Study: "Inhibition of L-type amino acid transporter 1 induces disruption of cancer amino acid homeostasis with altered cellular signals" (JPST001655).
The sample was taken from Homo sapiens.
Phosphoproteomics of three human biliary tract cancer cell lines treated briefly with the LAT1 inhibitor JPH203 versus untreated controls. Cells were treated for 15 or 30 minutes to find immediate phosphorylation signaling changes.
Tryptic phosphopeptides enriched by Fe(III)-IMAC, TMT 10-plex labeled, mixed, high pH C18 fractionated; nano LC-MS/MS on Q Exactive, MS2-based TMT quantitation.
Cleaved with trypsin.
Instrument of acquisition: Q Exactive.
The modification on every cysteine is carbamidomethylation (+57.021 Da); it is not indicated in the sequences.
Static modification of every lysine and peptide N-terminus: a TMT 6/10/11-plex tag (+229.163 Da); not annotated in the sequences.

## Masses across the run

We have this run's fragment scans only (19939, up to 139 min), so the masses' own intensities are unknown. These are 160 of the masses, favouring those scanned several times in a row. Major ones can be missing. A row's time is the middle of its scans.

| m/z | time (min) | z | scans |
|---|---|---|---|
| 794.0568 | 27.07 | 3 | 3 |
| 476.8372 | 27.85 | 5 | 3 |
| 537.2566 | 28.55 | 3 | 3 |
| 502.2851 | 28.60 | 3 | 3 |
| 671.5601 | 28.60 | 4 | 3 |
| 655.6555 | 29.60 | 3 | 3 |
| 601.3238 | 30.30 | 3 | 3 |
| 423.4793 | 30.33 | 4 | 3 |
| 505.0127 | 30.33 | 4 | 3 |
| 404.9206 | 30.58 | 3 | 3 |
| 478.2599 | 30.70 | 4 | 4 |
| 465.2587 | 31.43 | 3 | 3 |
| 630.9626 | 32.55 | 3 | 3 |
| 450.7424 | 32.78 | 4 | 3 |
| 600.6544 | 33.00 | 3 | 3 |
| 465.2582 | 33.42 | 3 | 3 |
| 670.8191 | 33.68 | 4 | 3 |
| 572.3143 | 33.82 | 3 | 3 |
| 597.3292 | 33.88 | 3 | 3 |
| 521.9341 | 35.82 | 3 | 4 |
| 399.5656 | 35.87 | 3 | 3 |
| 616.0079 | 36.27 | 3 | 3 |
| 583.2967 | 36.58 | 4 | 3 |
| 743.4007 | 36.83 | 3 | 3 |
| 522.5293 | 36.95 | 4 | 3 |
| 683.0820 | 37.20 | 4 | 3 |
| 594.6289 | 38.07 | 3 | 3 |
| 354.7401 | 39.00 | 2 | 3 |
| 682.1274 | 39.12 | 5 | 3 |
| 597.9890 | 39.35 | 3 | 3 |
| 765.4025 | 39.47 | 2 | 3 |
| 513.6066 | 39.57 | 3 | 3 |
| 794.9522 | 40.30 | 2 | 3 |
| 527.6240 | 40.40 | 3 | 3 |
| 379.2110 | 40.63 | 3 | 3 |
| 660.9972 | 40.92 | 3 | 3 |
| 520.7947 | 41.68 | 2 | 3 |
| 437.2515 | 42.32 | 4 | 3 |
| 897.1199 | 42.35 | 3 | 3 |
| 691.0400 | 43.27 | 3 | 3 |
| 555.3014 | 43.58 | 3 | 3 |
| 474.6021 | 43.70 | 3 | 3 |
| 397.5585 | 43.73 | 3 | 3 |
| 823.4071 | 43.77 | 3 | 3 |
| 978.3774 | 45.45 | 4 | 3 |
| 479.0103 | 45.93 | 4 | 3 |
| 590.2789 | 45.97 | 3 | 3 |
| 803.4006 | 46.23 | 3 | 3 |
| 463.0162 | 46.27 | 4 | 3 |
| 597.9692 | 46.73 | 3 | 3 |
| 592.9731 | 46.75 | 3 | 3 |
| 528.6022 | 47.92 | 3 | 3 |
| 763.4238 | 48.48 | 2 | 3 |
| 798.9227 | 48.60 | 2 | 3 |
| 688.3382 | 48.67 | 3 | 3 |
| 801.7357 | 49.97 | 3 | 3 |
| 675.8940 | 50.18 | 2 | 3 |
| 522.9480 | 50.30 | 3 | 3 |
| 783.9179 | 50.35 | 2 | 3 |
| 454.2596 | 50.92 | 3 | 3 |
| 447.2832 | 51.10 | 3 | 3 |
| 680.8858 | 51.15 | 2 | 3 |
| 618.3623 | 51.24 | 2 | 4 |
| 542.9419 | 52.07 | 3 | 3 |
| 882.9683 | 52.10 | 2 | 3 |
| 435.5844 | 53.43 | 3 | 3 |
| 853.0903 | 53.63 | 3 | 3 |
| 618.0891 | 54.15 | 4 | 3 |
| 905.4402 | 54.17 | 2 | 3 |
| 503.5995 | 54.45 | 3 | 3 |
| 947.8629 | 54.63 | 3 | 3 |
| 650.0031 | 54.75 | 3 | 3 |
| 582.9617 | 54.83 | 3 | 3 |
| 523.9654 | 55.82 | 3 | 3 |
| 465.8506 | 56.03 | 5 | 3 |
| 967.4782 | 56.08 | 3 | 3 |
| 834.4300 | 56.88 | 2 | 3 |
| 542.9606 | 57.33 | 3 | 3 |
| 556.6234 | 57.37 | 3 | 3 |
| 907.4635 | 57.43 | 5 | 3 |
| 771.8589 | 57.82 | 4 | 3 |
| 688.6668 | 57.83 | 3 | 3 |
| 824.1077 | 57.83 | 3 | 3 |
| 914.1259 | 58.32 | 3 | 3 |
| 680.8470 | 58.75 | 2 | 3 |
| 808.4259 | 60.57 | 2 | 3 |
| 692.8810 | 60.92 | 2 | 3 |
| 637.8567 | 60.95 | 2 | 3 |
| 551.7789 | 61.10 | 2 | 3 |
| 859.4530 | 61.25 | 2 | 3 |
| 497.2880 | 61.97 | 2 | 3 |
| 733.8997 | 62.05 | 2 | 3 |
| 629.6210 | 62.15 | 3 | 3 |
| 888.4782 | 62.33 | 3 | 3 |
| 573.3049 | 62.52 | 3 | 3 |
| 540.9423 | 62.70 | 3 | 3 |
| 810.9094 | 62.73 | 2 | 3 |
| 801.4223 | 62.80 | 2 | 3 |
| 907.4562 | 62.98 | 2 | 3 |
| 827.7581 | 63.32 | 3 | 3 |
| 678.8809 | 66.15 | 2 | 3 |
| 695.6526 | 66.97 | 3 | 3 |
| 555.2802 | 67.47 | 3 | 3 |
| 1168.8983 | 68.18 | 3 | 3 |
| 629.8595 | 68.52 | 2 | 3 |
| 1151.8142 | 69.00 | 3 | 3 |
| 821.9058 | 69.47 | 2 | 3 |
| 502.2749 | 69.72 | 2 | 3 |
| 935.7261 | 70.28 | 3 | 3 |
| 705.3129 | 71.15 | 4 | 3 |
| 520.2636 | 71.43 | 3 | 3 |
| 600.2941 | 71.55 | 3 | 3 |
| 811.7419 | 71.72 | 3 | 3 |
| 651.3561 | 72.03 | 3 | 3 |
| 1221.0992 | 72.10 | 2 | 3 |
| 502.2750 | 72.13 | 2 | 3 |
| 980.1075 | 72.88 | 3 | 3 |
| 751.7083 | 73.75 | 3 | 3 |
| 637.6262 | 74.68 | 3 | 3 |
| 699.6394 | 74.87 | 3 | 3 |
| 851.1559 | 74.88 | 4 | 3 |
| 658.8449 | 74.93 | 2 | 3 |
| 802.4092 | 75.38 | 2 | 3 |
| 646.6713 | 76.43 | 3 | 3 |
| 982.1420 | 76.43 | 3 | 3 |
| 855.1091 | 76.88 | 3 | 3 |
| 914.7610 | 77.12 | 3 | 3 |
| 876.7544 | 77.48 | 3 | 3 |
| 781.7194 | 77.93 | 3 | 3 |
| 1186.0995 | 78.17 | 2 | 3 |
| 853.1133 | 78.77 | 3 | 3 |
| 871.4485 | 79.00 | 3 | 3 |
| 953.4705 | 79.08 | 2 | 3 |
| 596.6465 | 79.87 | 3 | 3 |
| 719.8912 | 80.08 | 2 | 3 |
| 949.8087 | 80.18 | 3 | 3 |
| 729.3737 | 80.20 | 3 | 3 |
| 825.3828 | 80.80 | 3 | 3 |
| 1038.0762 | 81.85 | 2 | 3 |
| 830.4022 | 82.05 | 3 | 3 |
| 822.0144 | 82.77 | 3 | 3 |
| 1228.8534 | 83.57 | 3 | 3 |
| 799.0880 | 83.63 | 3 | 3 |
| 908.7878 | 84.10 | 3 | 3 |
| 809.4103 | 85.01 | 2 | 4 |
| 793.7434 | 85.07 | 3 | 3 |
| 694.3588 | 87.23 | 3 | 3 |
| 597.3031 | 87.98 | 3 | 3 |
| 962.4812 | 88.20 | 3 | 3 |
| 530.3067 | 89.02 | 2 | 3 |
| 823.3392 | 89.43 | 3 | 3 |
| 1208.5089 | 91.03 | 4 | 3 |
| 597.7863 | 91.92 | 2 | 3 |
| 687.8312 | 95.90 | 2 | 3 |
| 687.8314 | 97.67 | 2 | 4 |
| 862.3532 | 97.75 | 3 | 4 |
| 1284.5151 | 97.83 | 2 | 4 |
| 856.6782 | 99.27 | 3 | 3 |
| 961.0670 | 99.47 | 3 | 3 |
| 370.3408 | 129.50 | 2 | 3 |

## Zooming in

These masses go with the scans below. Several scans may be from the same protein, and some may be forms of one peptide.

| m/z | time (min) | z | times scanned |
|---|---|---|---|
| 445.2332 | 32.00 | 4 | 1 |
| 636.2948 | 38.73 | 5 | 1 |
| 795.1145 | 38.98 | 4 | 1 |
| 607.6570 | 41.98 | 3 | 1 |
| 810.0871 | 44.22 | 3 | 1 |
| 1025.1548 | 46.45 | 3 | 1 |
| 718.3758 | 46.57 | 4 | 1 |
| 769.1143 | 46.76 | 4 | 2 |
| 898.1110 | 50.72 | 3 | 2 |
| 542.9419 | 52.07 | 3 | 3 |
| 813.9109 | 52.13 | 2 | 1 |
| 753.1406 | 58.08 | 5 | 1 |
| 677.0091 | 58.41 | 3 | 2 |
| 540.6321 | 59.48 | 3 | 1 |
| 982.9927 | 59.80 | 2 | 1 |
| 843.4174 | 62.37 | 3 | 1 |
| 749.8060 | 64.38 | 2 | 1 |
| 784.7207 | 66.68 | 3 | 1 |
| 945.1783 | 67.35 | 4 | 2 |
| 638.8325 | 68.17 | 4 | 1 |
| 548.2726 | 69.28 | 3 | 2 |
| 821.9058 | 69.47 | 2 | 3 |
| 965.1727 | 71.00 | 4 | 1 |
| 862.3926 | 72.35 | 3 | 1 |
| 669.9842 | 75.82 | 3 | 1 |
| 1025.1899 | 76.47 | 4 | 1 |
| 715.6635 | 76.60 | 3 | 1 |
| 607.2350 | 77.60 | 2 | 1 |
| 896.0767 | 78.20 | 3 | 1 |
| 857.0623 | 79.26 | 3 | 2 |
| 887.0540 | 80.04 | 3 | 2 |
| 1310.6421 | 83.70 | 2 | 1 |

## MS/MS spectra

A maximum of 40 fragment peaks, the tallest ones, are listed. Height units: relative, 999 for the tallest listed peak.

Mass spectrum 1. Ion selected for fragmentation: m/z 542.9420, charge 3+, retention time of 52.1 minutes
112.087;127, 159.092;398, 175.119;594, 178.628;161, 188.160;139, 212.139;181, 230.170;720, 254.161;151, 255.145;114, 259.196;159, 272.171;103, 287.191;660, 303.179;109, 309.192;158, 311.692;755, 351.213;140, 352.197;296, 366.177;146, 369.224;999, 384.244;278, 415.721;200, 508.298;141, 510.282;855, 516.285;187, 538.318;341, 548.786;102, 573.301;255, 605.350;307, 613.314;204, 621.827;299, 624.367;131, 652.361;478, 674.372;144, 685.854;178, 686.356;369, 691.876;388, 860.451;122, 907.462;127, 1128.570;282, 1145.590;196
Match: GPPGNWS[Phospho]PRPPR
Estimated confidence: firm, 99%
Fragment matches:
| m/z | ion |
|---|---|
| 369.224 | y3 |
| 510.282 | p-H3PO4+++ |
| 311.692 | y5++ |
| 230.170 | whole tag |
| 287.191 | b1 |
| 175.119 | y1 |
| 652.361 | b5 |
| 159.092 | imm W |
| 538.318 | b4 |
| 605.350 | y5-NH3 |
| 621.827 | y11-H3PO4++ |
| 352.197 | y3-NH3 |
| 384.244 | b2 |
| 573.301 | y10-H3PO4++ |
| 1145.590 | y10-H3PO4 |
| 259.196 | a1 |
| 254.161 | y2-H2O |
| 366.177 | PPGN internal |
| 508.298 | y4-NH3 |
| 351.213 | y3-H2O |
| 624.367 | a5 |
| 112.087 | imm R-NH3 |
| 907.462 | b7-H3PO4 |
| 255.145 | y2-NH3 |
| 303.179 | y5-NH3++ |
| 272.171 | y2 |

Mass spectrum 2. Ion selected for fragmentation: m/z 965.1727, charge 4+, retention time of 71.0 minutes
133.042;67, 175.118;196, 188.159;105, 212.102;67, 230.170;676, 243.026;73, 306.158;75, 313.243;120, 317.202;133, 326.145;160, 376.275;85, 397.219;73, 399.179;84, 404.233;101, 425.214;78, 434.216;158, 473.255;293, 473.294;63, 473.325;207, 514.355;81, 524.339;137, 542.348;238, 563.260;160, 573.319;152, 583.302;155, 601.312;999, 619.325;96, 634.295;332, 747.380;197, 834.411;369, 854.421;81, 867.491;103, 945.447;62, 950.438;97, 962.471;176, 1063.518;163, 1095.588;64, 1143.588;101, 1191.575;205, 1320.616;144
Match: SSSQPS[Phospho]S[Phospho]CCSDPSKPGGNVEGATQSLAEQMR
Estimated confidence: speculative, 20%
Also possible: SSSQPS[Phospho]SCCS[Phospho]DPSKPGGNVEGATQSLAEQMR, speculative, 20%; SSSQPSS[Phospho]CCS[Phospho]DPSKPGGNVEGATQSLAEQMR, speculative, 15%; SSS[Phospho]QPSS[Phospho]CCSDPSKPGGNVEGATQSLAEQMR, speculative, 10%
Fragment matches, assuming the first:
| m/z | ion |
|---|---|
| 601.312 | b4-H2O |
| 230.170 | whole tag |
| 834.411 | y7 |
| 634.295 | y5 |
| 473.255 | b3-H2O |
| 542.348 | PSK internal |
| 1191.575 | y11 |
| 747.380 | y6 |
| 175.118 | y1 |
| 962.471 | y8 |
| 1063.518 | y9 |
| 326.145 | PGGN internal |
| 563.260 | y4 |
| 434.216 | y3 |
| 1320.616 | y12 |
| 524.339 | PSK-H2O internal |
| 317.202 | b1 |
| 1143.588 | y20++ |
| 404.233 | b2 |
| 619.325 | b4 |
| 425.214 | PGGNV internal |
| 306.158 | y2 |
| 133.042 | imm C(cam) |
| 212.102 | PGG internal |
| 945.447 | y8-NH3 |

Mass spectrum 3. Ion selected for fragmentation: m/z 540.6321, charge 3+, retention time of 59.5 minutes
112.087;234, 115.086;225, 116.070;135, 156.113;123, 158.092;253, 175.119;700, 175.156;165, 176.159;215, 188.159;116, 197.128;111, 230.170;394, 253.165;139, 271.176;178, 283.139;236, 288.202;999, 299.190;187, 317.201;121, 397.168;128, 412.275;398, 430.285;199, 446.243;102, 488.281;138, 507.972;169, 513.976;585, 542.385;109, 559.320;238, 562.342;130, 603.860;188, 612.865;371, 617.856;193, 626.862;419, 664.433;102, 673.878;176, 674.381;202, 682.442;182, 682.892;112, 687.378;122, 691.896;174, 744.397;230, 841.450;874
Match: S[Phospho]LLRPGQAAELR
Estimated confidence: firm, 99%
Fragment matches:
| m/z | ion |
|---|---|
| 288.202 | y2 |
| 841.450 | y8 |
| 175.119 | y1 |
| 412.275 | b2-H3PO4 |
| 230.170 | whole tag |
| 158.092 | y1-NH3 |
| 559.320 | y5 |
| 283.139 | PGQ internal |
| 112.087 | imm R-NH3 |
| 744.397 | y7 |
| 617.856 | b10-H3PO4++ |
| 271.176 | y2-NH3 |
| 507.972 | p-H3PO4+++ |
| 488.281 | y4 |
| 397.168 | b1 |
| 687.378 | y6 |

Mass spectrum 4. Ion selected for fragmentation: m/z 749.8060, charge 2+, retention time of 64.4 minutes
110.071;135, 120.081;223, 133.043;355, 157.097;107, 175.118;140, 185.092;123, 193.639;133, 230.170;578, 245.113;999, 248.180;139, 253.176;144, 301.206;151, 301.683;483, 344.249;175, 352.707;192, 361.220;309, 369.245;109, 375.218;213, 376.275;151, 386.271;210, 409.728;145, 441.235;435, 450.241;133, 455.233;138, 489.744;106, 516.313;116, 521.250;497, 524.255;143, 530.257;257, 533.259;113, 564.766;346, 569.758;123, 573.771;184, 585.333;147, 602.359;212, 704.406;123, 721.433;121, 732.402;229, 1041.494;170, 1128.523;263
Match: RFS[Phospho]FCCSPE
Estimated confidence: speculative, 30%
Fragment matches:
| m/z | ion |
|---|---|
| 245.113 | y2 |
| 230.170 | whole tag |
| 133.043 | imm C(cam) |
| 120.081 | imm F |
| 375.218 | b4-H3PO4++ |
| 602.359 | b3-H3PO4 |
| 386.271 | b1 |
| 455.233 | b5-H3PO4++ |
| 516.313 | b2-NH3 |

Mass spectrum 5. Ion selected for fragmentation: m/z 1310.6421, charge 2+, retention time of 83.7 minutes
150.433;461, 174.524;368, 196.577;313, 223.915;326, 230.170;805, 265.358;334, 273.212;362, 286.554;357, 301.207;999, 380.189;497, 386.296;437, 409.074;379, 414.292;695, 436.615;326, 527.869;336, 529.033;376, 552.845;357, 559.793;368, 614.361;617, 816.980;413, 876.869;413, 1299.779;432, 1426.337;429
Match: AILGSY[Phospho]DSELTPAEYSPQLTR
Estimated confidence: speculative, 20%
Also possible: AILGS[Phospho]YDSELTPAEYSPQLTR, speculative, 15%; AILGSYDSELTPAEYS[Phospho]PQLTR, speculative, 10%; AILGSYDS[Phospho]ELTPAEYSPQLTR, speculative, 5%
Fragment matches, assuming the first:
| m/z | ion |
|---|---|
| 301.207 | b1 |
| 230.170 | whole tag |
| 414.292 | b2 |
| 614.361 | y5 |
| 386.296 | a2 |
| 273.212 | a1 |

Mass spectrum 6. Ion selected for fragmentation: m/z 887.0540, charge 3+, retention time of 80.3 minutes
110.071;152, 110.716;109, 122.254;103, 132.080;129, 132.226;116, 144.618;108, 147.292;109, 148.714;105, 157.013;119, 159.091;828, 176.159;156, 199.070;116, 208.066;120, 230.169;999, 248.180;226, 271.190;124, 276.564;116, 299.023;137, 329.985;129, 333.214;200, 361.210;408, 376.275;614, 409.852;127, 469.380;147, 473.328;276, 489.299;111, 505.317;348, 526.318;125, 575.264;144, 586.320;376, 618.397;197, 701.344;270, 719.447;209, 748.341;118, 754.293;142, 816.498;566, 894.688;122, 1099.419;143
Match: MPQDGS[Phospho]DDEDEEWPTLEK
Estimated confidence: good, 90%
Fragment matches:
| m/z | ion |
|---|---|
| 230.169 | whole tag |
| 159.091 | imm W |
| 376.275 | y1 |
| 816.498 | y5 |
| 361.210 | b1 |
| 586.320 | b3 |
| 505.317 | y2 |
| 701.344 | b4 |
| 719.447 | y4 |
| 333.214 | a1 |
| 618.397 | y3 |

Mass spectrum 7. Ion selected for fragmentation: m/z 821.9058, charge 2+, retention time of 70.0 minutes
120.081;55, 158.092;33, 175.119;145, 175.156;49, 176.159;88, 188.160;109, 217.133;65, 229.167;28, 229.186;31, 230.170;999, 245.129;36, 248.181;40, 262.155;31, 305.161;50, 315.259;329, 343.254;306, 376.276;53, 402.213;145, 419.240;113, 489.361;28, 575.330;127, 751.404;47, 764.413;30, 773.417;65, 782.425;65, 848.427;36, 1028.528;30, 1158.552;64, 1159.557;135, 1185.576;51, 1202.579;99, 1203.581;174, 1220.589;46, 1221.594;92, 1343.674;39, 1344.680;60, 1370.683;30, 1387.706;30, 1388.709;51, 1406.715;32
Match: LPSTS[Phospho]GSEGVPFR
Estimated confidence: speculative, 35%
Also possible: LPS[Phospho]TSGSEGVPFR, speculative, 30%; LPST[Phospho]SGSEGVPFR, speculative, 20%
Fragment matches, assuming the first:
| m/z | ion |
|---|---|
| 230.170 | whole tag |
| 315.259 | a1 |
| 343.254 | b1 |
| 402.213 | y3-NH3 |
| 175.119 | y1 |
| 575.330 | y5 |
| 419.240 | y3 |
| 1202.579 | y12-H3PO4 |
| 120.081 | imm F |
| 305.161 | y2-NH3 |
| 848.427 | y8 |
| 158.092 | y1-NH3 |

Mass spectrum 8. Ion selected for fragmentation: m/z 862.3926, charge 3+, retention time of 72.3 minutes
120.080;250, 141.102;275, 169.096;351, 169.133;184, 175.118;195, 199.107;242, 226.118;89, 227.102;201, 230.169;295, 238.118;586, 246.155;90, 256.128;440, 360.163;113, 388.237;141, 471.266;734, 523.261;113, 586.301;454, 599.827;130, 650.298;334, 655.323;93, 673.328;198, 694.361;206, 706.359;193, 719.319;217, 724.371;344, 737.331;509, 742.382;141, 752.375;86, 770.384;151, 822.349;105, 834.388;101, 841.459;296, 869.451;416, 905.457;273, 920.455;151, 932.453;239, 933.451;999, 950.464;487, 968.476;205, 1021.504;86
Match: SAM[Oxidation]DSPVPASMFAPEPSS[Phospho]PGAAR
Estimated confidence: fair, 80%
Also possible: SAM[Oxidation]DSPVPASMFAPEPS[Phospho]SPGAAR, speculative, 15%
Fragment matches, assuming the first:
| m/z | ion |
|---|---|
| 933.451 | b7 |
| 471.266 | y5 |
| 238.118 | PAS-H2O internal |
| 737.331 | b5 |
| 950.464 | y10-H3PO4 |
| 586.301 | b4-CH4SO |
| 256.128 | PAS internal |
| 869.451 | b7-CH4SO |
| 169.096 | PA internal |
| 724.371 | y8-H3PO4 |
| 650.298 | b4 |
| 230.169 | whole tag |
| 141.102 | PA-CO internal |
| 905.457 | a7 |
| 120.080 | imm F |
| 199.107 | PE-CO internal |
| 719.319 | b5-H2O |
| 227.102 | PE internal |
| 673.328 | b5-CH4SO |
| 175.118 | y1 |
| 770.384 | b6-CH4SO |
| 388.237 | b2 |
| 822.349 | y8 |
| 834.388 | b6 |
| 246.155 | y2 |
| 226.118 | PGA internal |
| 1021.504 | y11-H3PO4 |

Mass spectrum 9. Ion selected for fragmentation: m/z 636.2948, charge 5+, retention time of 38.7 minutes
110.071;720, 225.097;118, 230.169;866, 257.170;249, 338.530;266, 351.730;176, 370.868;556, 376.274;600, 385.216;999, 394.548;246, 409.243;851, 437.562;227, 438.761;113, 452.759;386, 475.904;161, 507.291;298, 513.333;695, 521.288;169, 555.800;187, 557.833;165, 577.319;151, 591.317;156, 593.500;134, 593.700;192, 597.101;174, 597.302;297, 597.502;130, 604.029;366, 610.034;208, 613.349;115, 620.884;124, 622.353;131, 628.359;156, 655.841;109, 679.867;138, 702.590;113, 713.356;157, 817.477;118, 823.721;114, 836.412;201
Match: KDDSHS[Phospho]AEDS[Phospho]EDEKEDHK
Estimated confidence: firm, 98%
Fragment matches:
| m/z | ion |
|---|---|
| 230.169 | whole tag |
| 409.243 | b3++ |
| 110.071 | imm H |
| 513.333 | y2 |
| 376.274 | y1 |
| 452.759 | b4++ |
| 257.170 | y2++ |
| 836.412 | y10-H3PO4++ |
| 555.800 | b6-H3PO4++ |
| 351.730 | b2++ |
| 521.288 | b5++ |
| 557.833 | y5++ |
| 713.356 | b9-H3PO4++ |
| 628.359 | y3 |
| 591.317 | b7-H3PO4++ |
| 679.867 | y7++ |
| 622.353 | y6++ |
| 225.097 | SH internal |
| 817.477 | b3 |
| 613.349 | y6-H2O++ |
| 655.841 | b8-H3PO4++ |

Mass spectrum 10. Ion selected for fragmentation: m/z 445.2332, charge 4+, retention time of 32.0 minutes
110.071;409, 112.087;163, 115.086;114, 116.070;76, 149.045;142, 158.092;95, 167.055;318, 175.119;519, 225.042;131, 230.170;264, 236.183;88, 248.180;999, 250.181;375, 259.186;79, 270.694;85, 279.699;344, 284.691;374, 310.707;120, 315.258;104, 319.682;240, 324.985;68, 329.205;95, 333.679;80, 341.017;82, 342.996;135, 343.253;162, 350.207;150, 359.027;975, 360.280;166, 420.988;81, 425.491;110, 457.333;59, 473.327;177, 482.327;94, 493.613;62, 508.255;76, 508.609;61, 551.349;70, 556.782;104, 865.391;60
Match: unassigned

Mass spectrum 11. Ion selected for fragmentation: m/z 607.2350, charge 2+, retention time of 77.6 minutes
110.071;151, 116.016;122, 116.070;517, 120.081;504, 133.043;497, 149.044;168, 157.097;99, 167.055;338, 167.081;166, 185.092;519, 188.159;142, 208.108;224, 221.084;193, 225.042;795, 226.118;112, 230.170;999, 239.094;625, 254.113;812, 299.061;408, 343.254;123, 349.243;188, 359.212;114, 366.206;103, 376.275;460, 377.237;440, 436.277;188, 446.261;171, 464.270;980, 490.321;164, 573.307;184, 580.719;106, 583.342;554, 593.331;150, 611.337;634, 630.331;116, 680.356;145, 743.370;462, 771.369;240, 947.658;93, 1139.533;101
Match: FSFCCS[Phospho]P
Estimated confidence: firm, 99%
Fragment matches:
| m/z | ion |
|---|---|
| 230.170 | whole tag |
| 464.270 | b2 |
| 611.337 | b3 |
| 583.342 | a3 |
| 185.092 | y2-H3PO4 |
| 116.070 | y1 |
| 120.081 | imm F |
| 133.043 | imm C(cam) |
| 743.370 | a4 |
| 377.237 | b1 |
| 771.369 | b4 |
| 349.243 | a1 |
| 436.277 | a2 |
| 446.261 | b2-H2O |
| 593.331 | b3-H2O |

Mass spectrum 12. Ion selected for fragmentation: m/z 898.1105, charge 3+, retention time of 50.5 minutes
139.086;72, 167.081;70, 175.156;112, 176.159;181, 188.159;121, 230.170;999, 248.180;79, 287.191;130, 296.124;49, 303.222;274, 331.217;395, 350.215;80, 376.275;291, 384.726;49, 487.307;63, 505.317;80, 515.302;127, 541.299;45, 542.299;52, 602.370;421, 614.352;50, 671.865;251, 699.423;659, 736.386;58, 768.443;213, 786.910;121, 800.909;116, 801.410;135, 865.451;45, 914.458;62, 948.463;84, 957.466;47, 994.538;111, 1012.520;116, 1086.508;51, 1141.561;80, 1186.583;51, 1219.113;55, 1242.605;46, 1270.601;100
Match: TPSPKEEDEEPES[Phospho]PPEK
Estimated confidence: firm, 99%
Fragment matches:
| m/z | ion |
|---|---|
| 230.170 | whole tag |
| 699.423 | y4 |
| 602.370 | y3 |
| 331.217 | b1 |
| 376.275 | y1 |
| 303.222 | a1 |
| 671.865 | b8++ |
| 768.443 | y5-H3PO4 |
| 801.410 | b10++ M+1 |
| 515.302 | b3 |
| 800.909 | b10++ |
| 994.538 | y7-H3PO4 |
| 948.463 | b13-H3PO4++ |
| 350.215 | y4++ |
| 505.317 | y2 |
| 487.307 | a3 |
| 736.386 | b9++ |
| 614.352 | b7++ |
| 384.726 | y5-H3PO4++ |
| 957.466 | PKEEDE internal |
| 865.451 | p-H3PO4+++ |

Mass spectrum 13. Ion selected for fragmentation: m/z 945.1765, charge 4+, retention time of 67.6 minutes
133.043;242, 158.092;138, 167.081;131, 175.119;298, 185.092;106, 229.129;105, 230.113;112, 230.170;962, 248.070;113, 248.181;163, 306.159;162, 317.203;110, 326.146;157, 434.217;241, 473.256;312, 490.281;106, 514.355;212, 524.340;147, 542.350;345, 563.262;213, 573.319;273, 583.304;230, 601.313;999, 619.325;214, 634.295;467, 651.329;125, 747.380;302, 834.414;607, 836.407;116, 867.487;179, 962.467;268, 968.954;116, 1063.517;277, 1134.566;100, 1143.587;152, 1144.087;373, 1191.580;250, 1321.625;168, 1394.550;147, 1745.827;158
Match: SSSQPS[Phospho]SCCSDPSKPGGNVEGATQSLAEQMR
Estimated confidence: speculative, 35%
Also possible: SSSQPSS[Phospho]CCSDPSKPGGNVEGATQSLAEQMR, speculative, 30%; SSSQPSSCCS[Phospho]DPSKPGGNVEGATQSLAEQMR, speculative, 15%; SSS[Phospho]QPSSCCSDPSKPGGNVEGATQSLAEQMR, speculative, 5%
Fragment matches, assuming the first:
| m/z | ion |
|---|---|
| 601.313 | b4-H2O |
| 230.170 | whole tag |
| 834.414 | y7 |
| 634.295 | y5 |
| 1144.087 | y20++ M+1 |
| 542.350 | PSK internal |
| 473.256 | b3-H2O |
| 747.380 | y6 |
| 175.119 | y1 |
| 1063.517 | y9 |
| 962.467 | y8 |
| 1191.580 | y11 |
| 133.043 | imm C(cam) |
| 434.217 | y3 |
| 619.325 | b4 |
| 563.262 | y4 |
| 306.159 | y2 |
| 326.146 | PGGN internal |
| 1143.587 | y20++ |
| 524.340 | PSK-H2O internal |
| 1394.550 | b11-H3PO4 |
| 158.092 | y1-NH3 |
| 167.081 | PS-H2O internal |
| 248.070 | SC internal |
| 230.113 | TQ internal |
| 317.203 | b1 |
| 185.092 | PS internal |
| 1134.566 | y10 |

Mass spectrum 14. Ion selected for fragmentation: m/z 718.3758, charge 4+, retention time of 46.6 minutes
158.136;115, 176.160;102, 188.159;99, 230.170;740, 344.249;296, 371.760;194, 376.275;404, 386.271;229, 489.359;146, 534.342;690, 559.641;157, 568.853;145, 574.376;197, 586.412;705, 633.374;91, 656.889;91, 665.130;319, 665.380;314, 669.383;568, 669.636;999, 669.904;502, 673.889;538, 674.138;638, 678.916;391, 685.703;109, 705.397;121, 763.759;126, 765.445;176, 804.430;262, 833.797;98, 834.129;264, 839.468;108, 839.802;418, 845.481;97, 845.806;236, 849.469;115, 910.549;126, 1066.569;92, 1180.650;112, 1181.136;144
Match: RPNKQEES[Phospho]ES[Phospho]PVERPLK
Estimated confidence: firm, 99%
Fragment matches:
| m/z | ion |
|---|---|
| 230.170 | whole tag |
| 586.412 | y3 |
| 534.342 | y7++ |
| 376.275 | y1 |
| 386.271 | b1 |
| 371.760 | y4++ |
| 489.359 | y2 |
| 568.853 | y8-H3PO4++ |
| 705.397 | b8-H3PO4++ |
| 633.374 | y9-H3PO4++ |

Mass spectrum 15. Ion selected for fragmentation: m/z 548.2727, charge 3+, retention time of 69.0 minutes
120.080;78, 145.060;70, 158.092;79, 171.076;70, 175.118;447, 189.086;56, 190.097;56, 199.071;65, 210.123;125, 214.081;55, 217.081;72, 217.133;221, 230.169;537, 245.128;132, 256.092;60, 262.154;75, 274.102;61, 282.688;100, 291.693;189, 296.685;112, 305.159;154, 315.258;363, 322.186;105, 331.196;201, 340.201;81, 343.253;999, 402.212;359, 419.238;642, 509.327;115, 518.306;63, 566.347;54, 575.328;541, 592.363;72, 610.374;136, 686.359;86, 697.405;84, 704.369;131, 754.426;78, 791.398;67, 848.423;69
Match: LPS[Phospho]TSGSEGVPFR
Estimated confidence: tentative, 60%
Also possible: LPST[Phospho]SGSEGVPFR, speculative, 20%; LPSTS[Phospho]GSEGVPFR, speculative, 20%
Fragment matches, assuming the first:
| m/z | ion |
|---|---|
| 343.253 | b1 |
| 419.238 | y3 |
| 575.328 | y5 |
| 230.169 | whole tag |
| 175.118 | y1 |
| 315.258 | a1 |
| 402.212 | y3-NH3 |
| 217.133 | PF-CO internal |
| 305.159 | y2-NH3 |
| 610.374 | b4-H3PO4 |
| 245.128 | PF internal |
| 704.369 | y6 |
| 210.123 | y3++ |
| 509.327 | b3-H3PO4 |
| 322.186 | y2 |
| 686.359 | y6-H2O |
| 697.405 | b5-H3PO4 |
| 158.092 | y1-NH3 |
| 120.080 | imm F |
| 754.426 | b6-H3PO4 |
| 217.081 | SE internal |
| 171.076 | TS-H2O internal |
| 145.060 | SG internal |
| 848.423 | y8 |
| 791.398 | y7 |
| 199.071 | SE-H2O internal |
| 518.306 | y4 |
| 274.102 | GSE internal |
| 256.092 | GSE-H2O internal |
| 189.086 | TS internal |

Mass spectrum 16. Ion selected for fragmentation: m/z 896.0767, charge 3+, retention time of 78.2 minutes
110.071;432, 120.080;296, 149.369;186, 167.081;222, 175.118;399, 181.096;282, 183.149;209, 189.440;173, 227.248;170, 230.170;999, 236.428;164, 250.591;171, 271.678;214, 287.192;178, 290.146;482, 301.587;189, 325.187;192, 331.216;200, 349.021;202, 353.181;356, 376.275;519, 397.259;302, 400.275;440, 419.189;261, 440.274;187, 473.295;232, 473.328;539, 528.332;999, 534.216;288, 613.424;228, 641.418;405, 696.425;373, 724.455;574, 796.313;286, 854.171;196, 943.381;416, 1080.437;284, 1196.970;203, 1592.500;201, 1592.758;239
Match: GLQLT[Phospho]PGIGGM[Oxidation]QQHFFDDEDR
Estimated confidence: firm, 99%
Fragment matches:
| m/z | ion |
|---|---|
| 230.170 | whole tag |
| 528.332 | b3 |
| 724.455 | b5-H3PO4 |
| 290.146 | y2 |
| 400.275 | b2 |
| 110.071 | imm H |
| 943.381 | y7 |
| 641.418 | b4 |
| 175.118 | y1 |
| 120.080 | imm F |
| 534.216 | y4 |
| 796.313 | y6 |
| 1080.437 | y8 |
| 419.189 | y3 |
| 613.424 | a4 |
| 325.187 | PGIG internal |
| 287.192 | b1 |

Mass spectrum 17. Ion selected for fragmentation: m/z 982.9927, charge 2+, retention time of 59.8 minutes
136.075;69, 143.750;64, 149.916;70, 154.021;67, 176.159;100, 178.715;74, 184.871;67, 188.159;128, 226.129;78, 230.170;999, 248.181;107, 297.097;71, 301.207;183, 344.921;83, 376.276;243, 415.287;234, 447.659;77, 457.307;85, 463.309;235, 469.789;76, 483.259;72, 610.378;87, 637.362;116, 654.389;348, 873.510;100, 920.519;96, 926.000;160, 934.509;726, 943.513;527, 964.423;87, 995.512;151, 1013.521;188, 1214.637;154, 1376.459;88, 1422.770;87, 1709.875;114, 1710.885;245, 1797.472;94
Match: ARQSPEDVY[Phospho]FSK
Estimated confidence: fair, 65%
Also possible: ARQS[Phospho]PEDVYFSK, speculative, 25%
Fragment matches, assuming the first:
| m/z | ion |
|---|---|
| 230.170 | whole tag |
| 654.389 | b4-H2O |
| 376.276 | y1 |
| 463.309 | y2 |
| 1013.521 | b7 |
| 301.207 | b1 |
| 995.512 | b7-H2O |
| 610.378 | y3 |
| 457.307 | b2 |
| 136.075 | imm Y |

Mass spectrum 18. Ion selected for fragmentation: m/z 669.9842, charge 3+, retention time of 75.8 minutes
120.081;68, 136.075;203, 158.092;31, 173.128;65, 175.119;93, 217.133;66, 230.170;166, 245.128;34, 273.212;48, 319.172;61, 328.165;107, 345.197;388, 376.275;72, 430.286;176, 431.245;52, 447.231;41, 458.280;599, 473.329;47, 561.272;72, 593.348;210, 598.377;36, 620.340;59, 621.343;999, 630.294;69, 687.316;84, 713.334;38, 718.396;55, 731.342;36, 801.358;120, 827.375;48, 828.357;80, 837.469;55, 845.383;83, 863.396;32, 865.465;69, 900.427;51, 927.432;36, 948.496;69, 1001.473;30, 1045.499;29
Match: DLYPFTVNTS[Phospho]NQGSR
Estimated confidence: fair, 80%
Also possible: DLYPFT[Phospho]VNTSNQGSR, speculative, 10%; DLYPFTVNT[Phospho]SNQGSR, speculative, 5%
Fragment matches, assuming the first:
| m/z | ion |
|---|---|
| 621.343 | b3 |
| 458.280 | b2 |
| 345.197 | b1 |
| 593.348 | a3 |
| 136.075 | imm Y |
| 430.286 | a2 |
| 230.170 | whole tag |
| 175.119 | y1 |
| 845.383 | y8-H3PO4 |
| 561.272 | y5 |
| 948.496 | b6-H2O |
| 630.294 | y6-H3PO4 |
| 865.465 | b5 |
| 120.081 | imm F |
| 217.133 | PF-CO internal |
| 319.172 | y3 |
| 718.396 | b4 |
| 837.469 | a5 |
| 447.231 | y4 |
| 731.342 | y7-H3PO4 |
| 245.128 | PF internal |
| 158.092 | y1-NH3 |
| 1045.499 | y10-H3PO4 |

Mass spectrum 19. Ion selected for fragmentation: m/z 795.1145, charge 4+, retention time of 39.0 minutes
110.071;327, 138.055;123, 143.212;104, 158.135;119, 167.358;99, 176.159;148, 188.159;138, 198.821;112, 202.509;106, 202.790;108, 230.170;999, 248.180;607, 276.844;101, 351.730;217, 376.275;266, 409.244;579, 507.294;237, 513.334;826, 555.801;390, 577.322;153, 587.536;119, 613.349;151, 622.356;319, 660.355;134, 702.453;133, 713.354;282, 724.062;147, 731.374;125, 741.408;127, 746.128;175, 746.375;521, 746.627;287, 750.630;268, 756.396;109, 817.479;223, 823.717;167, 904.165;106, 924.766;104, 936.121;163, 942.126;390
The same neutral mass as scan 9, at another charge and at about the same time. The peaks in common include that scan's b2++, b3, b3++, y1, y2 and y6++.
Match: KDDSHS[Phospho]AEDS[Phospho]EDEKEDHK
Estimated confidence: tentative, 60%
Also possible: KDDS[Phospho]HSAEDS[Phospho]EDEKEDHK, speculative, 30%
Fragment matches, assuming the first:
| m/z | ion |
|---|---|
| 230.170 | whole tag |
| 513.334 | y2 |
| 409.244 | b3++ |
| 555.801 | b6-H3PO4++ |
| 110.071 | imm H |
| 622.356 | y6++ |
| 713.354 | b9-H3PO4++ |
| 376.275 | y1 |
| 817.479 | b3 |
| 351.730 | b2++ |
| 613.349 | y6-H2O++ |
| 702.453 | b2 |
| 731.374 | EDEK internal |

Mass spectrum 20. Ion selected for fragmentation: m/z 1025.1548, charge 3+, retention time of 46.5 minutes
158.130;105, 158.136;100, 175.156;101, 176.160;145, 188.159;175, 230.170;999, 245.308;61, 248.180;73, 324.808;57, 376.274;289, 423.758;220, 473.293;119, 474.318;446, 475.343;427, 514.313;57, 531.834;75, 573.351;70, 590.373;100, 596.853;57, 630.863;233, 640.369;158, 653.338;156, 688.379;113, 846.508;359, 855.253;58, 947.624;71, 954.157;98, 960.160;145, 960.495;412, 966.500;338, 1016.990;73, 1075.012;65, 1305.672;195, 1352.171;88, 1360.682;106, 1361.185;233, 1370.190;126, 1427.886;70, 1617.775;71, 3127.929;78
Match: SGKNS[Phospho]QEDSEDS[Phospho]EDKDVK
Estimated confidence: tentative, 45%
Also possible: S[Phospho]GKNSQEDSEDS[Phospho]EDKDVK, speculative, 25%; SGKNSQEDS[Phospho]EDS[Phospho]EDKDVK, speculative, 20%
Fragment matches, assuming the first:
| m/z | ion |
|---|---|
| 230.170 | whole tag |
| 474.318 | y4++ |
| 475.343 | y2 |
| 376.274 | y1 |
| 630.863 | y7-H3PO4++ |
| 688.379 | y8-H3PO4++ |
| 590.373 | y3 |
| 531.834 | y5++ |
| 947.624 | y4 |
| 1617.775 | b11-H3PO4 |
| 573.351 | y3-NH3 |

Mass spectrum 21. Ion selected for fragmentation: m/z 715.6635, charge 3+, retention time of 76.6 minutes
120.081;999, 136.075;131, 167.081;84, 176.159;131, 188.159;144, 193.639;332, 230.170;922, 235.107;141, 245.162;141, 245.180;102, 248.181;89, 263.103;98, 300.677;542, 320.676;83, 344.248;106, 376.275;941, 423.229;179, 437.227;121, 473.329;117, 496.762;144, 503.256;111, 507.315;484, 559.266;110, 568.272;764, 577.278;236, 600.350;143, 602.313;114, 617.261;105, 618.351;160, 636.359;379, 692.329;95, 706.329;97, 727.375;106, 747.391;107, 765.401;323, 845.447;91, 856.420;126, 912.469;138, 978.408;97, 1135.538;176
Match: RMT[Phospho]GSEFDFEEMK
Estimated confidence: good, 95%
Fragment matches:
| m/z | ion |
|---|---|
| 120.081 | imm F |
| 376.275 | y1 |
| 230.170 | whole tag |
| 568.272 | b8-H3PO4++ |
| 300.677 | b3-H3PO4++ |
| 507.315 | y2 |
| 636.359 | y3 |
| 193.639 | b1++ |
| 765.401 | y4 |
| 1135.538 | b8-H3PO4 |
| 618.351 | y3-H2O |
| 600.350 | b3-H3PO4 |
| 235.107 | FD-CO internal |
| 912.469 | y5 |
| 437.227 | b6-H3PO4++ |
| 747.391 | y4-H2O |
| 617.261 | b8++ |
| 263.103 | FD internal |
| 706.329 | b10-H3PO4++ |

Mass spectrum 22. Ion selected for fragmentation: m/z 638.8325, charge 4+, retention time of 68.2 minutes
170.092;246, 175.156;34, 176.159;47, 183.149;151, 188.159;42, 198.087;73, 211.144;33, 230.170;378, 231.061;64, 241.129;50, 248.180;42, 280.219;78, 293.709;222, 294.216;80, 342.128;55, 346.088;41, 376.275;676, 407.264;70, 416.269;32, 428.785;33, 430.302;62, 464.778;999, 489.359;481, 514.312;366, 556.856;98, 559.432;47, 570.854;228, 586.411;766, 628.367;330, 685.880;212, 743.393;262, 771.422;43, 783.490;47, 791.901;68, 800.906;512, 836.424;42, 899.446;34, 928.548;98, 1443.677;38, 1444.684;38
Match: KPEDVLDDDDAGS[Phospho]APLK
Estimated confidence: firm, 99%
Fragment matches:
| m/z | ion |
|---|---|
| 464.778 | b4++ |
| 586.411 | y3 |
| 376.275 | y1 |
| 800.906 | b10++ |
| 489.359 | y2 |
| 230.170 | whole tag |
| 514.312 | b5++ |
| 628.367 | b7++ |
| 743.393 | b9++ |
| 570.854 | b6++ |
| 293.709 | y3++ |
| 685.880 | b8++ |
| 183.149 | PL-CO internal |
| 928.548 | b4 |
| 294.216 | b1++ |
| 407.264 | b3++ |
| 791.901 | b10-H2O++ |
| 231.061 | DD internal |
| 342.128 | PED internal |
| 783.490 | y6-H3PO4 |
| 559.432 | a1 |
| 836.424 | b11++ |
| 346.088 | DDD internal |
| 899.446 | b13-H3PO4++ |
| 211.144 | PL internal |

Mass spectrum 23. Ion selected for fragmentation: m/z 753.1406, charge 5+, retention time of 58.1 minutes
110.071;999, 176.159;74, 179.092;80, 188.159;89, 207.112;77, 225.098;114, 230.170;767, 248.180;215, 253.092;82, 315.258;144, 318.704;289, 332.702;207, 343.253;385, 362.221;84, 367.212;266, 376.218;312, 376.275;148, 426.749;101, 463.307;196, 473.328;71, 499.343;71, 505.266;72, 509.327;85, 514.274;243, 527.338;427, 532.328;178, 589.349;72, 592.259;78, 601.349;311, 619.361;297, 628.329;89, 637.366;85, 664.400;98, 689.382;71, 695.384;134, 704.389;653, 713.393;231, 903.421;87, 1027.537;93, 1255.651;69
Match: LPSHSFEIDHEDADKDEDTTS[Phospho]HSS[Phospho]SK
Estimated confidence: speculative, 35%
Also possible: LPSHSFEIDHEDADKDEDT[Phospho]TSHSS[Phospho]SK, speculative, 25%; LPSHSFEIDHEDADKDEDTT[Phospho]SHSS[Phospho]SK, speculative, 20%
Fragment matches, assuming the first:
| m/z | ion |
|---|---|
| 110.071 | imm H |
| 230.170 | whole tag |
| 527.338 | b3 |
| 343.253 | b1 |
| 376.218 | b5++ |
| 619.361 | y4-H3PO4 |
| 367.212 | b5-H2O++ |
| 514.274 | b7++ |
| 332.702 | b4++ |
| 463.307 | y2 |
| 532.328 | y3-H3PO4 |
| 376.275 | y1 |
| 315.258 | a1 |
| 225.098 | SH internal |
| 664.400 | b4 |
| 1027.537 | b7 |
| 628.329 | b9++ |
| 509.327 | b3-H2O |
| 253.092 | DH internal |
| 505.266 | b7-H2O++ |
| 499.343 | a3 |
| 1255.651 | b9 |

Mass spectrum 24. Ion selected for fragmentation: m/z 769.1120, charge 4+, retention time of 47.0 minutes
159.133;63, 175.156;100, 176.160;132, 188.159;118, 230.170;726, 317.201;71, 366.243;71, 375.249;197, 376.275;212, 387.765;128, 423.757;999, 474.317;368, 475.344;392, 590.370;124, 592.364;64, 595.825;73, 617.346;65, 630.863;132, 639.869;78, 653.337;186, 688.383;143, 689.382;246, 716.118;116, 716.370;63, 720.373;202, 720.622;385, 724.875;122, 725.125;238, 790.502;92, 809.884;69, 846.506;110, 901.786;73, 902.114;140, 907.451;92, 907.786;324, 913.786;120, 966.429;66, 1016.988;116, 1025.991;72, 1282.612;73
Match: SGKNS[Phospho]QEDSEDS[Phospho]EDKDVK
Estimated confidence: tentative, 40%
Also possible: SGKNSQEDS[Phospho]EDS[Phospho]EDKDVK, speculative, 35%; SGKNS[Phospho]QEDS[Phospho]EDSEDKDVK, speculative, 10%
Fragment matches, assuming the first:
| m/z | ion |
|---|---|
| 230.170 | whole tag |
| 475.344 | y2 |
| 474.317 | y4++ |
| 376.275 | y1 |
| 630.863 | y7-H3PO4++ |
| 590.370 | y3 |
| 317.201 | b1 |
| 366.243 | b3++ |

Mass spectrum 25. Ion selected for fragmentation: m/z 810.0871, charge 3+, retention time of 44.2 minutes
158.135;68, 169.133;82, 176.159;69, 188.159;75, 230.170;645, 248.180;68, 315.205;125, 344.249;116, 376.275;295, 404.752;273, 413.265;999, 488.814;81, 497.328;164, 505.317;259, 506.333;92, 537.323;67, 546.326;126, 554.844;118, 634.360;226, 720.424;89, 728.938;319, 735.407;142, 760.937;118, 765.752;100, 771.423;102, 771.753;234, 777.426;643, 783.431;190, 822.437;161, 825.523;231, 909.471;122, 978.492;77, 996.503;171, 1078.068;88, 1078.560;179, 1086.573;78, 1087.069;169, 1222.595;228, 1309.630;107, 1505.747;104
Match: RSRLT[Phospho]PVSPESSSTEEK
Estimated confidence: firm, 98%
Fragment matches:
| m/z | ion |
|---|---|
| 413.265 | b5-H3PO4++ |
| 230.170 | whole tag |
| 777.426 | p-H3PO4+++ |
| 376.275 | y1 |
| 505.317 | y2 |
| 825.523 | b5-H3PO4 |
| 1222.595 | y9 |
| 634.360 | y3 |
| 996.503 | y7 |
| 822.437 | y5 |
| 735.407 | y4 |
| 315.205 | b3++ |
| 909.471 | y6 |
| 554.844 | b8-H3PO4++ |
| 1309.630 | y10 |
| 1505.747 | y12 |

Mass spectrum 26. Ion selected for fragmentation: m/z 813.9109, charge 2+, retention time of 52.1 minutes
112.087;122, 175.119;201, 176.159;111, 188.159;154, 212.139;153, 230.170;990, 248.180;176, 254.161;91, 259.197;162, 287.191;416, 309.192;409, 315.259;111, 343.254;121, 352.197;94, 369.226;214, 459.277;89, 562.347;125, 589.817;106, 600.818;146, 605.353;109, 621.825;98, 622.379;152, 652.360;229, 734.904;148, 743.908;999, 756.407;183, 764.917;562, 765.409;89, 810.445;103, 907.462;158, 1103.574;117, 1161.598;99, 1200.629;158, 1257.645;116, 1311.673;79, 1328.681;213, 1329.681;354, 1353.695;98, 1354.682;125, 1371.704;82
Same neutral mass as scan 1, in a different charge state and at about the same time. Shared peaks include scan 1's b1, b5, y1 and y3.
Match: GPPGNWS[Phospho]PRPPR
Estimated confidence: firm, 99%
Fragment matches:
| m/z | ion |
|---|---|
| 230.170 | whole tag |
| 764.917 | p-H3PO4++ |
| 287.191 | b1 |
| 652.360 | b5 |
| 369.226 | y3 |
| 175.119 | y1 |
| 259.197 | a1 |
| 907.462 | b7-H3PO4 |
| 622.379 | y5 |
| 112.087 | imm R-NH3 |
| 605.353 | y5-NH3 |
| 621.825 | y11-H3PO4++ |
| 352.197 | y3-NH3 |
| 254.161 | y2-H2O |

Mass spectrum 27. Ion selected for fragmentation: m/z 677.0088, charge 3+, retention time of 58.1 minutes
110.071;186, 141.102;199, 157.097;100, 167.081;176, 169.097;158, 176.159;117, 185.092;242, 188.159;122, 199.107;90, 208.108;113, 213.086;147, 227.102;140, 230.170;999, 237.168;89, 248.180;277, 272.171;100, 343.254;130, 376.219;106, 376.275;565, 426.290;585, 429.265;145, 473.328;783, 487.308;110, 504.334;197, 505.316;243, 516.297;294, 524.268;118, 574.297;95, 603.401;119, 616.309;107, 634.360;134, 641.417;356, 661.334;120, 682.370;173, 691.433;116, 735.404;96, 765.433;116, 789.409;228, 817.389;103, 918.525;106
Relative to scan 25, this peptide measures about 399.23 Da lighter. The peaks in common include that scan's y1, y2, y3 and y4.
Match: LT[Phospho]PVSPESSSTEEK
Estimated confidence: good, 90%
Fragment matches:
| m/z | ion |
|---|---|
| 230.170 | whole tag |
| 426.290 | b2-H3PO4 |
| 376.275 | y1 |
| 505.316 | y2 |
| 789.409 | b5-H2O |
| 634.360 | y3 |
| 343.254 | b1 |
| 524.268 | b2 |
| 487.308 | y2-H2O |
| 735.404 | y4 |

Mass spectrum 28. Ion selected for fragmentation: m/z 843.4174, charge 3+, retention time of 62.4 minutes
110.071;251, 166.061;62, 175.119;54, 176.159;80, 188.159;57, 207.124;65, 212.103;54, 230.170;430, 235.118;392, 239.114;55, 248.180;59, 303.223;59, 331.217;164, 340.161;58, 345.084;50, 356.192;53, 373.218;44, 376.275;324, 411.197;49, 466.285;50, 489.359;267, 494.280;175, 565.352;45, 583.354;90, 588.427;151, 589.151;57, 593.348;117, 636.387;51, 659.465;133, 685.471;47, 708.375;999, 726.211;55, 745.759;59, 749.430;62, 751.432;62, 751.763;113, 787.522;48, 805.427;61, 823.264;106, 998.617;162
Match: TYVDPHT[Phospho]YEDPNQAVLK
Estimated confidence: tentative, 55%
Also possible: TYVDPHTY[Phospho]EDPNQAVLK, tentative, 40%
Fragment matches, assuming the first:
| m/z | ion |
|---|---|
| 708.375 | b4 |
| 230.170 | whole tag |
| 235.118 | PH internal |
| 376.275 | y1 |
| 489.359 | y2 |
| 110.071 | imm H |
| 494.280 | b2 |
| 331.217 | b1 |
| 998.617 | y7 |
| 588.427 | y3 |
| 659.465 | y4 |
| 593.348 | b3 |
| 823.264 | PHT[Phospho]YED internal |
| 207.124 | PH-CO internal |
| 805.427 | b5 |
| 303.223 | a1 |
| 340.161 | PNQ internal |
| 589.151 | T[Phospho]YED internal |
| 212.103 | PN internal |
| 466.285 | a2 |
| 345.084 | T[Phospho]Y internal |
| 411.197 | PNQA internal |
| 787.522 | y5 |
| 565.352 | a3 |

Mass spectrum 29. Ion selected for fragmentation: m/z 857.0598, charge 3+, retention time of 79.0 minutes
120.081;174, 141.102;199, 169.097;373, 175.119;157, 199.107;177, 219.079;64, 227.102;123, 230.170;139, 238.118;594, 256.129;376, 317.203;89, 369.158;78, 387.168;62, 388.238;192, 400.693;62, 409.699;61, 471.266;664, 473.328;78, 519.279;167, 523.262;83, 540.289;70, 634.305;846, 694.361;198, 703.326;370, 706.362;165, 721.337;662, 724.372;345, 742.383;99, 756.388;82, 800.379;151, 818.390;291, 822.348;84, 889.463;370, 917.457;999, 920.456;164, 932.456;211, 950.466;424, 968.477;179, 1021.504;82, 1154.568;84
Match: SAMDSPVPASMFAPEPSS[Phospho]PGAAR
Estimated confidence: good, 95%
Fragment matches:
| m/z | ion |
|---|---|
| 917.457 | b7 |
| 634.305 | b4 |
| 471.266 | y5 |
| 721.337 | b5 |
| 238.118 | PAS-H2O internal |
| 950.466 | y10-H3PO4 |
| 256.129 | PAS internal |
| 169.097 | PA internal |
| 703.326 | b5-H2O |
| 889.463 | a7 |
| 724.372 | y8-H3PO4 |
| 818.390 | b6 |
| 141.102 | PA-CO internal |
| 388.238 | b2 |
| 199.107 | PE-CO internal |
| 120.081 | imm F |
| 519.279 | b3 |
| 175.119 | y1 |
| 800.379 | b6-H2O |
| 230.170 | whole tag |
| 227.102 | PE internal |
| 317.203 | b1 |
| 1154.568 | b10-H2O |
| 822.348 | y8 |
| 1021.504 | y11-H3PO4 |
| 540.289 | y6-H3PO4 |
| 219.079 | SM internal |
| 387.168 | PASM internal |

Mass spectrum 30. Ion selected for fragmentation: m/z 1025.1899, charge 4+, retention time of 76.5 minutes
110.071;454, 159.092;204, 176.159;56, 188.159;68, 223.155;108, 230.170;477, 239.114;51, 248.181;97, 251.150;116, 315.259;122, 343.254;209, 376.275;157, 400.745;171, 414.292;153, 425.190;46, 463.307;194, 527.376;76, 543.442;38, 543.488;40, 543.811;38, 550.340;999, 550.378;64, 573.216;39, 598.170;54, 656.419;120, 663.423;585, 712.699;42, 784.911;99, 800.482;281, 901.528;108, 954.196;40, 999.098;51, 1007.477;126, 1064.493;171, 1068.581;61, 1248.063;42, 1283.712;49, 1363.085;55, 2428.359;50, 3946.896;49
Match: IALESEGRPEEQMES[Phospho]DNCS[Phospho]GGDDDWTHLSSK
Estimated confidence: good, 85%
Fragment matches:
| m/z | ion |
|---|---|
| 550.340 | y3 |
| 663.423 | y4 |
| 230.170 | whole tag |
| 110.071 | imm H |
| 800.482 | y5 |
| 343.254 | b1 |
| 159.092 | imm W |
| 463.307 | y2 |
| 400.745 | y5++ |
| 376.275 | y1 |
| 414.292 | b2 |
| 315.259 | a1 |
| 656.419 | b4 |
| 251.150 | HL internal |
| 223.155 | y2-H2O++ |
| 901.528 | y6 |
| 784.911 | b12++ |
| 527.376 | b3 |
| 1068.581 | b8-NH3 |
| 239.114 | TH internal |
| 425.190 | WTH internal |

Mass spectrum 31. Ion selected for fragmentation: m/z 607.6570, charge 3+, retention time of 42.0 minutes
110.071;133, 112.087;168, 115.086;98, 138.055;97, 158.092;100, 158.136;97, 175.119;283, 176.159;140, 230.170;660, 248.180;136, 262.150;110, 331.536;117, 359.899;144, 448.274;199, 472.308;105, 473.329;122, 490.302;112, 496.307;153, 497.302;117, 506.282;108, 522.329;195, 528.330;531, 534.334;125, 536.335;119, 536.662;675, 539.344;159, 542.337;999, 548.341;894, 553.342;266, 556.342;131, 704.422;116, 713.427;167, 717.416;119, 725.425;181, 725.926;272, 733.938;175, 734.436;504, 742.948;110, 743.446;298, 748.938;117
Match: QRS[Phospho]LQKLS[Phospho]SR
Estimated confidence: tentative, 45%
Also possible: QRS[Phospho]LQKLSS[Phospho]R, speculative, 5%; QRSLQKLS[Phospho]S[Phospho]R, speculative, 5%
Fragment matches, assuming the first:
| m/z | ion |
|---|---|
| 230.170 | whole tag |
| 175.119 | y1 |
| 112.087 | imm R-NH3 |
| 497.302 | b2-NH3 |
| 262.150 | y2 |
| 158.092 | y1-NH3 |

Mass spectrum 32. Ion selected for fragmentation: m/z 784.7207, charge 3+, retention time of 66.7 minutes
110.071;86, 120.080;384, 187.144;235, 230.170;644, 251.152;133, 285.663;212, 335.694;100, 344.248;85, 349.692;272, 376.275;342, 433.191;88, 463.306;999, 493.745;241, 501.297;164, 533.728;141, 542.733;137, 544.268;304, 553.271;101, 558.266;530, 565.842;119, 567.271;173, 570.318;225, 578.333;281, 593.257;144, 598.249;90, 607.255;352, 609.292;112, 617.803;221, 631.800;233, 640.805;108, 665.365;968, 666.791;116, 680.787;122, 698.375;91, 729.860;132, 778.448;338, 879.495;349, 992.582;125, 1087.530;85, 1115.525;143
Match: RDS[Phospho]QSSNEFLTISDSK
Estimated confidence: firm, 98%
Fragment matches:
| m/z | ion |
|---|---|
| 463.306 | y2 |
| 665.365 | y4 |
| 230.170 | whole tag |
| 558.266 | b8-H3PO4++ |
| 120.080 | imm F |
| 607.255 | b8++ |
| 879.495 | y6 |
| 376.275 | y1 |
| 778.448 | y5 |
| 578.333 | y3 |
| 349.692 | b4-H3PO4++ |
| 493.745 | b7-H3PO4++ |
| 631.800 | b9-H3PO4++ |
| 285.663 | b3-H3PO4++ |
| 501.297 | b2 |
| 1115.525 | b8-H3PO4 |
| 533.728 | b7-H2O++ |
| 542.733 | b7++ |
| 251.152 | b2++ |
| 992.582 | y7 |
| 680.787 | b9++ |
| 698.375 | b4-H3PO4 |
| 598.249 | b8-H2O++ |
| 433.191 | b5-H2O++ |

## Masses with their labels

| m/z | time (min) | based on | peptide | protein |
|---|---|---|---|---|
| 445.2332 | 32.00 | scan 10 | not assigned | - |
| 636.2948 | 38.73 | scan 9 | KDDSHS[Phospho]AEDS[Phospho]EDEKEDHK | NUCKS1 |
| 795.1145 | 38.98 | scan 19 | KDDSHS[Phospho]AEDS[Phospho]EDEKEDHK (site uncertain) | NUCKS1 |
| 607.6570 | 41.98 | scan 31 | QRS[Phospho]LQKLS[Phospho]SR (only a guess) | BMP2K (or a close relative), if the peptide is right |
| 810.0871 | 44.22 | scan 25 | RSRLT[Phospho]PVSPESSSTEEK | SQSTM1 |
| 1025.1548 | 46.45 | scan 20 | SGKNS[Phospho]QEDSEDS[Phospho]EDKDVK (site uncertain) | NUCKS1 |
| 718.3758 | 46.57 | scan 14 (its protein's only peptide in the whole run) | RPNKQEES[Phospho]ES[Phospho]PVERPLK | SRPK1 (rests on one peptide) |
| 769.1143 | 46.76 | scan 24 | SGKNS[Phospho]QEDSEDS[Phospho]EDKDVK (site uncertain) | NUCKS1 |
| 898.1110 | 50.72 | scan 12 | TPSPKEEDEEPES[Phospho]PPEK | NUCKS1 |
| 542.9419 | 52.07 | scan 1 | GPPGNWS[Phospho]PRPPR | SQSTM1 |
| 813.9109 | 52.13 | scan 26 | GPPGNWS[Phospho]PRPPR | SQSTM1 |
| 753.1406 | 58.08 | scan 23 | LPSHSFEIDHEDADKDEDTTS[Phospho]HSS[Phospho]SK (only a guess) | DOCK10, if the peptide is right |
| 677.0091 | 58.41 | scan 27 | LT[Phospho]PVSPESSSTEEK | SQSTM1 |
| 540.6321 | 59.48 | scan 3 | S[Phospho]LLRPGQAAELR | DOCK10 |
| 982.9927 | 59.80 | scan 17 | ARQSPEDVY[Phospho]FSK (site uncertain) | EPHA2 |
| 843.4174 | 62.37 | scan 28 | TYVDPHT[Phospho]YEDPNQAVLK (site uncertain) | EPHA2 |
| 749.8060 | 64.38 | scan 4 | RFS[Phospho]FCCSPE (only a guess) | SQSTM1, if the peptide is right |
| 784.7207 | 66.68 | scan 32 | RDS[Phospho]QSSNEFLTISDSK | BMP2K |
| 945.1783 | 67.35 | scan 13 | SSSQPS[Phospho]SCCSDPSKPGGNVEGATQSLAEQMR (site uncertain) | SQSTM1 |
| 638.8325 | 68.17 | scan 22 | KPEDVLDDDDAGS[Phospho]APLK | BSG |
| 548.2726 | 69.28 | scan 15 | LPS[Phospho]TSGSEGVPFR (site uncertain) | EPHA2 |
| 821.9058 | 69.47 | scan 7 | LPSTS[Phospho]GSEGVPFR (site uncertain) | EPHA2 |
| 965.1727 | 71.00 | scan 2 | SSSQPS[Phospho]S[Phospho]CCSDPSKPGGNVEGATQSLAEQMR (only a guess) | SQSTM1, if the peptide is right |
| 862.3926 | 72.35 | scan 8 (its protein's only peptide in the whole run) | SAM[Oxidation]DSPVPASMFAPEPSS[Phospho]PGAAR (site uncertain) | GTPBP1 (rests on one peptide) |
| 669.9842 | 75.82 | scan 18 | DLYPFTVNTS[Phospho]NQGSR (site uncertain) | DOCK10 |
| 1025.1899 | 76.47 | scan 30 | IALESEGRPEEQMES[Phospho]DNCS[Phospho]GGDDDWTHLSSK | SQSTM1 |
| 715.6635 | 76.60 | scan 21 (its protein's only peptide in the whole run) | RMT[Phospho]GSEFDFEEMK | GDI2 (rests on one peptide) |
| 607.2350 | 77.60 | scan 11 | FSFCCS[Phospho]P | SQSTM1 |
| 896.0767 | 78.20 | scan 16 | GLQLT[Phospho]PGIGGM[Oxidation]QQHFFDDEDR | TPR |
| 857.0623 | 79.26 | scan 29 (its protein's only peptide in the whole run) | SAMDSPVPASMFAPEPSS[Phospho]PGAAR | GTPBP1 (rests on one peptide) |
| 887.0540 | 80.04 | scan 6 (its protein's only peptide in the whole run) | MPQDGS[Phospho]DDEDEEWPTLEK | BYSL (rests on one peptide) |
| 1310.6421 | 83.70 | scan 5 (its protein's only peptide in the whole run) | AILGSY[Phospho]DSELTPAEYSPQLTR (only a guess) | MAD1L1, if the peptide is right (rests on one peptide) |

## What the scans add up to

- Scans 1, 11, 13, 25, 26, 27 and 30: 6 peptides of Sequestosome-1 (SQSTM1, Q13501). These scans cover residues 23-29, 201-212, 265-312 and 314-344 of its 440 residues. Scans 2 and 4 may belong here too.
- Scans 3 and 18: 2 peptides of Dedicator of cytokinesis protein 10 (DOCK10, Q96BY6). These scans cover residues 12-23 and 1223-1237 of its 2186 residues. Scan 23 may belong here too.
- Scans 7, 15, 17 and 28: 3 peptides of Ephrin type-A receptor 2 (EPHA2, P29317). These scans cover residues 567-578, 587-603 and 895-907 of its 976 residues.
- Scans 9, 12, 19, 20 and 24: 3 peptides of Nuclear ubiquitous casein and cyclin-dependent kinase substrate 1 (NUCKS1, Q9H1E3). These scans cover residues 50-67, 70-87 and 202-218 of its 243 residues.